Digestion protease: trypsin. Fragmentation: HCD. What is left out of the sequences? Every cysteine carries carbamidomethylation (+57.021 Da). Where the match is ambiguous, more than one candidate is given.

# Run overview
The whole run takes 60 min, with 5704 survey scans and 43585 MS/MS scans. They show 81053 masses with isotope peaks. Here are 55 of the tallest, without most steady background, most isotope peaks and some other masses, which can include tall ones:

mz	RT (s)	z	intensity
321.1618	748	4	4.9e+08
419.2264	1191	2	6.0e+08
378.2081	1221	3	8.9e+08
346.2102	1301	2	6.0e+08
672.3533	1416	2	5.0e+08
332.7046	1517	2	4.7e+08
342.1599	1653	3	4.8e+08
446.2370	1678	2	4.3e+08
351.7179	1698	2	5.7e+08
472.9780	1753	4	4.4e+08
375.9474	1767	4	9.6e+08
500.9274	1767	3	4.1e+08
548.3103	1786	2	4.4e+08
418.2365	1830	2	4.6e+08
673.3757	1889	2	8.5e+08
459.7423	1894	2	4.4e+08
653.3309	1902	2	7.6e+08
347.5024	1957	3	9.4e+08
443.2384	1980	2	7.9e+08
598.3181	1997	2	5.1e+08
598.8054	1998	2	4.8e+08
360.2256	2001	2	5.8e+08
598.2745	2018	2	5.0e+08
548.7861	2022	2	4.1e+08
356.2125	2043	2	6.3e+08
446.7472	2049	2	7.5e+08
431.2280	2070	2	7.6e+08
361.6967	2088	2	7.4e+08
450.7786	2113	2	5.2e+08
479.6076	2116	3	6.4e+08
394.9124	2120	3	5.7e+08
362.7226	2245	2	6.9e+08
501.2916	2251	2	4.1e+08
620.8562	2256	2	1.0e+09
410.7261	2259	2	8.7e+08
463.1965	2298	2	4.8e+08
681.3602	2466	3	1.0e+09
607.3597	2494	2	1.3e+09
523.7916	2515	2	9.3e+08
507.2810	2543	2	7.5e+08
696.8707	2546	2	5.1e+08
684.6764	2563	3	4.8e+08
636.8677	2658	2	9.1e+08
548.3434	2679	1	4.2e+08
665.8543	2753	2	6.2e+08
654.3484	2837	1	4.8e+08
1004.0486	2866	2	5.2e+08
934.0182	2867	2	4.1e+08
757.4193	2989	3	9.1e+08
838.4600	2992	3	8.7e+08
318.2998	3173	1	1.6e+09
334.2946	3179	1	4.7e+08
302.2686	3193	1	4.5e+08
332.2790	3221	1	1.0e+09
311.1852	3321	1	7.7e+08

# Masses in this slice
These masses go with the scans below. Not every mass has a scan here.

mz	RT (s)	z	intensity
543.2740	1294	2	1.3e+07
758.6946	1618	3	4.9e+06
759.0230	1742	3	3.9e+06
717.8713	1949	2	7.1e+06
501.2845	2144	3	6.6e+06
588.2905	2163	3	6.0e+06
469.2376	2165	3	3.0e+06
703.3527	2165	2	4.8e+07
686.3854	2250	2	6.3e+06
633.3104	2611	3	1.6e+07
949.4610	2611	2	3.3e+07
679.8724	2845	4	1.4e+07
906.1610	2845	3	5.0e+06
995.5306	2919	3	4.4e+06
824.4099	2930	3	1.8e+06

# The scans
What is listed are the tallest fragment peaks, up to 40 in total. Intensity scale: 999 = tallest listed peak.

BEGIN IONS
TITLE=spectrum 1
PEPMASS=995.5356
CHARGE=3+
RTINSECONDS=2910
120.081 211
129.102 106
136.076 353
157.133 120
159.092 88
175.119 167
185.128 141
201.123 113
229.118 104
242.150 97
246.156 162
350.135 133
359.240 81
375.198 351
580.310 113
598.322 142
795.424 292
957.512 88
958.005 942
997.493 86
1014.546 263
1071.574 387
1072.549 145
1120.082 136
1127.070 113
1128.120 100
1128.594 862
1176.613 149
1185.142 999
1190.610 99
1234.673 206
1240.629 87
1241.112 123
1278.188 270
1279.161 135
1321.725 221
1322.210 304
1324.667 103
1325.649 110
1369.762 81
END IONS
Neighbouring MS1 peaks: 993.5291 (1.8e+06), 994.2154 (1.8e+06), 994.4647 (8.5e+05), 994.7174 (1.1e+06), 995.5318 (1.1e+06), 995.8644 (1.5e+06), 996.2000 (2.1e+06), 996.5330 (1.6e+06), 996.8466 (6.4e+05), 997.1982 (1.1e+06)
Putative IDs:
  LAGTSSVINNLPLDVVAATFNLQRN[+0.9840]EAR: 45%
  LAGTSSVINNLPLDVVAATFN[+0.9840]LQRNEAR: 35%
Annotated peaks, taking the likeliest candidate: 120.081 immonium F; 157.133 a2; 175.119 y1; 185.128 b2; 201.123 int(LD-CO); 229.118 int(LD); 242.150 b3; 246.156 y2; 375.198 y3; 598.322 b7-H2O; 795.424 y14²⁺; 957.512 b10; 958.005 y17²⁺; 1014.546 y18²⁺; 1071.574 y19²⁺; 1120.082 y20-NH3²⁺; 1128.594 y20²⁺; 1176.613 y21-NH3²⁺; 1185.142 y21²⁺; 1234.673 y22²⁺; 1278.188 y23²⁺

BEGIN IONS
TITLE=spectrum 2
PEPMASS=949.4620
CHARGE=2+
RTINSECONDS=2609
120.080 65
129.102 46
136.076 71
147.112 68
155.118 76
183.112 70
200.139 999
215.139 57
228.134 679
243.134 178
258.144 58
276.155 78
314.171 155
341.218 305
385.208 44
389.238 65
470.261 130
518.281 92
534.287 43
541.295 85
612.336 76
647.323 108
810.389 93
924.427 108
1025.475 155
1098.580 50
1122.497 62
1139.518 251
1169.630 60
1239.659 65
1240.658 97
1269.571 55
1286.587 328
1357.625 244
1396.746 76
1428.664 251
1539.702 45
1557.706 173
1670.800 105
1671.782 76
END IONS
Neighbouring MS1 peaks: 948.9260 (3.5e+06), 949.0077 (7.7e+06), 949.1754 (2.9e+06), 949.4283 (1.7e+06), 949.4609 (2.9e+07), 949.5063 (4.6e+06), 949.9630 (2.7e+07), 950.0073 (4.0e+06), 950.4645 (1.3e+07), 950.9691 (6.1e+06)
Putative IDs:
  NILEAAFNTNYEEIEK: 99%
Annotated peaks: 120.080 immonium F; 129.102 y1-H2O; 136.076 immonium Y; 147.112 y1; 200.139 a2; 215.139 int(LE-CO); 228.134 b2; 243.134 int(LE); 258.144 y2-H2O; 276.155 y2; 314.171 int(LEA); 341.218 b3; 385.208 int(LEAA); 389.238 y3; 470.261 b4; 518.281 y4; 541.295 b5; 612.336 b6; 647.323 y5; 810.389 y6; 924.427 y7; 1025.475 y8; 1122.497 y9-NH3; 1139.518 y9; 1269.571 y10-NH3; 1286.587 y10; 1357.625 y11; 1428.664 y12; 1539.702 y13-H2O; 1557.706 y13; 1670.800 y14

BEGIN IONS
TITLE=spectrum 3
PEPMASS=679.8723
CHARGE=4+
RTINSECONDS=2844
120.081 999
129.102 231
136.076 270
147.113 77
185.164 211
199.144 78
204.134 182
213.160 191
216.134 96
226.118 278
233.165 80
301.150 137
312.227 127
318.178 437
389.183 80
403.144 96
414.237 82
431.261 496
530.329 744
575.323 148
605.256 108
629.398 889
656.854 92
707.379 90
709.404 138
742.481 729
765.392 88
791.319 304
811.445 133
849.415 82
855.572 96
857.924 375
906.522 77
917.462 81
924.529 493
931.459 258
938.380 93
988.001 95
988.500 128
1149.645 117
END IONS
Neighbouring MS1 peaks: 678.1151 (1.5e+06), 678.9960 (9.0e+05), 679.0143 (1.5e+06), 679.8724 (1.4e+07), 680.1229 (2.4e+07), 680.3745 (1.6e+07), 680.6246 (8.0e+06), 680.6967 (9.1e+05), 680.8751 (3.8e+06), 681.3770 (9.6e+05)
Putative IDs:
  SKPHTLFLPQYTDADFILVVLNGK: 99%
Annotated peaks: 120.081 immonium F; 129.102 y1-H2O; 136.076 immonium Y; 147.113 y1; 185.164 int(LV-CO); 199.144 int(VV); 204.134 y2; 213.160 int(LV); 216.134 b2; 226.118 int(PQ); 301.150 y3-NH3; 312.227 int(LVV); 318.178 y3; 389.183 int(PQY); 403.144 int(TDAD); 414.237 y4-NH3; 431.261 y4; 530.329 y5; 575.323 b10²⁺; 605.256 int(PQYTD); 629.398 y6; 656.854 b11²⁺; 707.379 b12²⁺; 709.404 int(PHTLFL); 742.481 y7; 811.445 b7; 849.415 b15-NH3²⁺; 855.572 y8; 857.924 b15²⁺; 906.522 b8-H2O; 924.529 b8; 931.459 b16²⁺; 988.001 b17²⁺; 988.500 b17²⁺ 13C; 1149.645 b10

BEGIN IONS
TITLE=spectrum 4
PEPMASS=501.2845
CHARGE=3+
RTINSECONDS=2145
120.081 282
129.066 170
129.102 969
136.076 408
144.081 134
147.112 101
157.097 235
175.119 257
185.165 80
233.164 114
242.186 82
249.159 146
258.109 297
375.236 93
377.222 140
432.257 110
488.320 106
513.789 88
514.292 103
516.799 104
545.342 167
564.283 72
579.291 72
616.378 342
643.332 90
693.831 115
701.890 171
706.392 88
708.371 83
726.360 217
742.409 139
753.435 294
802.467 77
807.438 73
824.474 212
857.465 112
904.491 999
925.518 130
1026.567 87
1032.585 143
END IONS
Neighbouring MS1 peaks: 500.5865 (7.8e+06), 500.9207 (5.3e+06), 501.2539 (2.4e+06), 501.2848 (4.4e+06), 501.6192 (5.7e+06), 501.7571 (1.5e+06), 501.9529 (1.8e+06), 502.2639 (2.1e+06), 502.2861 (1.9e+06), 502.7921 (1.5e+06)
Putative IDs:
  VGAEIKPTSMLSLR: 99%
Annotated peaks: 129.066 int(GA); 129.102 a2; 157.097 b2; 175.119 y1; 242.186 int(IK); 258.109 int(GAE); 375.236 y3; 488.320 y4; 516.799 y9²⁺; 701.890 y13²⁺; 706.392 y6; 807.438 y7; 904.491 y8; 1032.585 y9

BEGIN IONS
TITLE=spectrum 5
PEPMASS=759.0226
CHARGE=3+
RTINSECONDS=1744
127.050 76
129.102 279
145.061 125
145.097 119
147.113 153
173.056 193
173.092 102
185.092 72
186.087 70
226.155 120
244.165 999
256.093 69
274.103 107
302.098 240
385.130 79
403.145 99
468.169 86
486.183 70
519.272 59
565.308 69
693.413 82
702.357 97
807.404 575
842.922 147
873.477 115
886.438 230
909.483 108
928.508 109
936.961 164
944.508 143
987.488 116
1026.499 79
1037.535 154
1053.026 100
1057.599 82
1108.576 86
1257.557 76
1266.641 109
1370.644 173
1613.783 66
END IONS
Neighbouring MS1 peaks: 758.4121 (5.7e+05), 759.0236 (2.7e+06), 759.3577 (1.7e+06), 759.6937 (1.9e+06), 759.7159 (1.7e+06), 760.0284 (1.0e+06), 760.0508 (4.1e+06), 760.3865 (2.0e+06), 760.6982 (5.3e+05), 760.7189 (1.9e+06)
Putative IDs:
  N[+0.9840]GETTSAPTDEDKQDLGSAIPK: 90%
Annotated peaks: 129.102 y1-H2O; 145.061 a2; 147.113 y1; 173.056 b2; 226.155 y2-H2O; 244.165 y2; 274.103 a3; 302.098 b3; 403.145 b4; 486.183 b5-H2O; 807.404 y15²⁺; 842.922 y16²⁺; 886.438 y17²⁺; 928.508 y9; 936.961 y18²⁺; 987.488 y19²⁺

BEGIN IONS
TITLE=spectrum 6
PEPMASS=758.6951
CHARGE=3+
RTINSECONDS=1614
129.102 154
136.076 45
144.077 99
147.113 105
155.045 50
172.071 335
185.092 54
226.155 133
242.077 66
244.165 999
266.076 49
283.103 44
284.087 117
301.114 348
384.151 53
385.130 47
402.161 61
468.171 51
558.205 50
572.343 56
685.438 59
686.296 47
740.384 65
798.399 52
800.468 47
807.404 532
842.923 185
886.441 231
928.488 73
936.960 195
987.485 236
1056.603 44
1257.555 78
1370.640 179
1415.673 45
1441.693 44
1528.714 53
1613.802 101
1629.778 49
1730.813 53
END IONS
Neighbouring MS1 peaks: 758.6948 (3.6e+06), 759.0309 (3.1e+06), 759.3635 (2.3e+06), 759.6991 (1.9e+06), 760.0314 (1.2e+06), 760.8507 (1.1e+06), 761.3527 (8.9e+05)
Compared with scan 5, this peptide measures about 0.98 Da lighter. The peaks in common include that scan's y1, y2, y15²⁺, y16²⁺, y17²⁺, y18²⁺ and y19²⁺. Shifted by that mass: that scan's b2 to 172.071, b3 to 301.114, b4 to 402.161.
Putative IDs:
  NGETTSAPTDEDKQDLGSAIPK: 99%
Annotated peaks: 129.102 y1-H2O; 144.077 a2; 147.113 y1; 155.045 b2-NH3; 172.071 b2; 226.155 y2-H2O; 244.165 y2; 283.103 b3-H2O; 284.087 b3-NH3; 301.114 b3; 384.151 b4-H2O; 402.161 b4; 558.205 int(PTDED); 572.343 y6; 686.296 int(PTDEDK); 798.399 y15-H2O²⁺; 807.404 y15²⁺; 842.923 y16²⁺; 886.441 y17²⁺; 936.960 y18²⁺; 987.485 y19²⁺; 1056.603 y10; 1613.802 y15

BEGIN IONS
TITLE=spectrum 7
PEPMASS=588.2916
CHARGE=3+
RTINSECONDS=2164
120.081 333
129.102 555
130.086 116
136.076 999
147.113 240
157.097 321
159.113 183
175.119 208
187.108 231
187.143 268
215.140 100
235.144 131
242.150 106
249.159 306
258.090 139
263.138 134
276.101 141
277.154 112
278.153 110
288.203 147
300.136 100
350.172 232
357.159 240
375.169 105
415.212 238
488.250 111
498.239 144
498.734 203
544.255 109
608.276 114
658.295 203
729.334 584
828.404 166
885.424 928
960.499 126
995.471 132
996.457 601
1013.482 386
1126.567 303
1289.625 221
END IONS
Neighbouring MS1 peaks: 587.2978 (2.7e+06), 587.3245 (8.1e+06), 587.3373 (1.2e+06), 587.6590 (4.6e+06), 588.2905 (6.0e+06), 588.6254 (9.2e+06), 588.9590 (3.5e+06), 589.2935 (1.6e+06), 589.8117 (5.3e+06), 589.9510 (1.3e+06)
Putative IDs:
  VGMSVYIQGVANEHMK: 99%
Annotated peaks: 129.102 a2; 130.086 y1-NH3; 136.076 immonium Y; 147.113 y1; 157.097 b2; 159.113 int(SV-CO); 187.108 int(SV); 235.144 int(VY-CO); 242.150 int(IQ); 249.159 int(YI-CO); 258.090 int(GMS-H2O); 263.138 int(VY); 276.101 int(GMS); 277.154 int(YI); 278.153 y2; 350.172 int(SVY); 357.159 b4-H2O; 375.169 b4; 415.212 y3; 498.239 y9-H2O²⁺; 498.734 y9-NH3²⁺; 544.255 y4; 658.295 y5; 729.334 y6; 828.404 y7; 885.424 y8; 995.471 y9-H2O; 996.457 y9-NH3; 1013.482 y9; 1126.567 y10; 1289.625 y11

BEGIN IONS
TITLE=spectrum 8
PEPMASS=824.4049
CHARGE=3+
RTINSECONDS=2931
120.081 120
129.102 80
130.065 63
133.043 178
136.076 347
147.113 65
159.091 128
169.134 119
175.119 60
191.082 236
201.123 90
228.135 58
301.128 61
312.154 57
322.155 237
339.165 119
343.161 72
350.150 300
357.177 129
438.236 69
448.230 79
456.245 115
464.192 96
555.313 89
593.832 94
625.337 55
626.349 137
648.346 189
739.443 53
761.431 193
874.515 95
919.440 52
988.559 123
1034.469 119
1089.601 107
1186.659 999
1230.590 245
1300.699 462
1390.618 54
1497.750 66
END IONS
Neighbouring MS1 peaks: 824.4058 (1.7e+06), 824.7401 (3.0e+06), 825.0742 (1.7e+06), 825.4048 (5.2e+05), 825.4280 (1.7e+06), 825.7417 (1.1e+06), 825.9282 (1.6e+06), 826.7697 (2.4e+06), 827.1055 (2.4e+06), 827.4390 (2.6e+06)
Putative IDs:
  EVQVVAINDLCPVDYMAYMLK: 99%
Annotated peaks: 129.102 y1-H2O; 133.043 immonium C(cam); 136.076 immonium Y; 147.113 y1; 201.123 a2; 312.154 int(PVD); 339.165 b3-H2O; 343.161 int(IND); 357.177 b3; 438.236 b4-H2O; 456.245 b4; 555.313 b5; 625.337 y5; 626.349 b6; 919.440 y7; 1034.469 y8; 1230.590 y10; 1390.618 y11

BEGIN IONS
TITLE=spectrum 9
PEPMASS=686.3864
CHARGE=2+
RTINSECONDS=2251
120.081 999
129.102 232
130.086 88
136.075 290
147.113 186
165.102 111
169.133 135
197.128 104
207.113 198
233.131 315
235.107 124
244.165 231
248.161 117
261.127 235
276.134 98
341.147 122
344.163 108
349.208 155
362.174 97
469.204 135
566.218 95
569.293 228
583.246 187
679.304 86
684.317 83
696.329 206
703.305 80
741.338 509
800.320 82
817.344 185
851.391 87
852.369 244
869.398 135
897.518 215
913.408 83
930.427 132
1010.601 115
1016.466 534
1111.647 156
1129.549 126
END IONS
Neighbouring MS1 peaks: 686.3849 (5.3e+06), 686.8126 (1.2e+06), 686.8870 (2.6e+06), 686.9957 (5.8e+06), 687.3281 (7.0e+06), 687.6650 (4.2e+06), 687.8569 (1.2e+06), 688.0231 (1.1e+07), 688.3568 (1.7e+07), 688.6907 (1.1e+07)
Putative IDs:
  M[+15.9949]LTLGQQLNLPK: 90%
Annotated peaks: 129.102 y1-H2O; 130.086 y1-NH3; 147.113 y1; 197.128 b2-CH4SO; 233.131 a2; 244.165 y2; 261.127 b2; 344.163 b3-H2O; 362.174 b3; 897.518 y8; 1010.601 y9; 1111.647 y10

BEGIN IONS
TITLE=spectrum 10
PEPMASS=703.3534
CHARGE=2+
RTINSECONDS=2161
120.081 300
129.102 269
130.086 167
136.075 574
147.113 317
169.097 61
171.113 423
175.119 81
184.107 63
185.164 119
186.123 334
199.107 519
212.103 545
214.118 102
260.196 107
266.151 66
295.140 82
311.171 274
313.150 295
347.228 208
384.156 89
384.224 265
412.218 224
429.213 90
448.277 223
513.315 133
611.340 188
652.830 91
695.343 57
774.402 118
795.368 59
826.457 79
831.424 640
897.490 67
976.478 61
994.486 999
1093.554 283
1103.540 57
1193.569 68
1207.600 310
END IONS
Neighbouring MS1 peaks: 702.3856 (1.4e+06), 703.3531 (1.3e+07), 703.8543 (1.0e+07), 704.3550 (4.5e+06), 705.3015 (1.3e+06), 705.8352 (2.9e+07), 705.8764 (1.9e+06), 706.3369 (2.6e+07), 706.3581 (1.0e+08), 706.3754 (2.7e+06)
Putative IDs:
  TPNVYGYYTSLK: 99%
Annotated peaks: 129.102 y1-H2O; 130.086 y1-NH3; 136.075 immonium Y; 147.113 y1; 171.113 a2; 184.107 int(PN-CO); 186.123 int(NV-CO); 199.107 b2; 212.103 int(PN); 214.118 int(NV); 260.196 y2; 295.140 b3-H2O; 311.171 int(PNV); 313.150 b3; 347.228 y3; 384.156 int(YGY); 384.224 a4; 412.218 b4; 448.277 y4; 611.340 y5; 652.830 y11²⁺; 774.402 y6; 795.368 b7; 831.424 y7; 976.478 y8-H2O; 994.486 y8; 1093.554 y9; 1207.600 y10

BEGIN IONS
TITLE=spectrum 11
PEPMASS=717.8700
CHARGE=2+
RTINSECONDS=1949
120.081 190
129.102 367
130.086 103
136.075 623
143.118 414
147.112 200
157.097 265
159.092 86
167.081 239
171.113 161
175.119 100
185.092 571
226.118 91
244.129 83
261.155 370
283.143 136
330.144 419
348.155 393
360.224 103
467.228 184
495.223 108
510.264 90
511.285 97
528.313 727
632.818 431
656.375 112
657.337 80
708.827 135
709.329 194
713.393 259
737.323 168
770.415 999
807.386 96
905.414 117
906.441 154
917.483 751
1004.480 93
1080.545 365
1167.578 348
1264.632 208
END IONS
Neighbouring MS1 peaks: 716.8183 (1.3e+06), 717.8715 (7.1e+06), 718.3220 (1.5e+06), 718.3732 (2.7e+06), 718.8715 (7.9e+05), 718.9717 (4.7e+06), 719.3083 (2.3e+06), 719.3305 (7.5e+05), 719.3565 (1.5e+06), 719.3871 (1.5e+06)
Putative IDs: unidentified

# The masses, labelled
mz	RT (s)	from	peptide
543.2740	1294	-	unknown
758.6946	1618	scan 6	NGETTSAPTDEDKQDLGSAIPK
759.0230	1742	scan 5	N[+0.9840]GETTSAPTDEDKQDLGSAIPK
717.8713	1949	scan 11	unknown
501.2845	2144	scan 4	VGAEIKPTSMLSLR
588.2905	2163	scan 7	VGMSVYIQGVANEHMK
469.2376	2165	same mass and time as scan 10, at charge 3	TPNVYGYYTSLK
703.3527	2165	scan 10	TPNVYGYYTSLK
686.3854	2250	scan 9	M[+15.9949]LTLGQQLNLPK
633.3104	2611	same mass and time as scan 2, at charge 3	NILEAAFNTNYEEIEK
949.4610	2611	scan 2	NILEAAFNTNYEEIEK
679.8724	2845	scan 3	SKPHTLFLPQYTDADFILVVLNGK
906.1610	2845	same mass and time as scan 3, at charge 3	SKPHTLFLPQYTDADFILVVLNGK
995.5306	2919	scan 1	LAGTSSVINNLPLDVVAATFNLQRN[+0.9840]EAR (only a guess)
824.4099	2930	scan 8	EVQVVAINDLCPVDYMAYMLK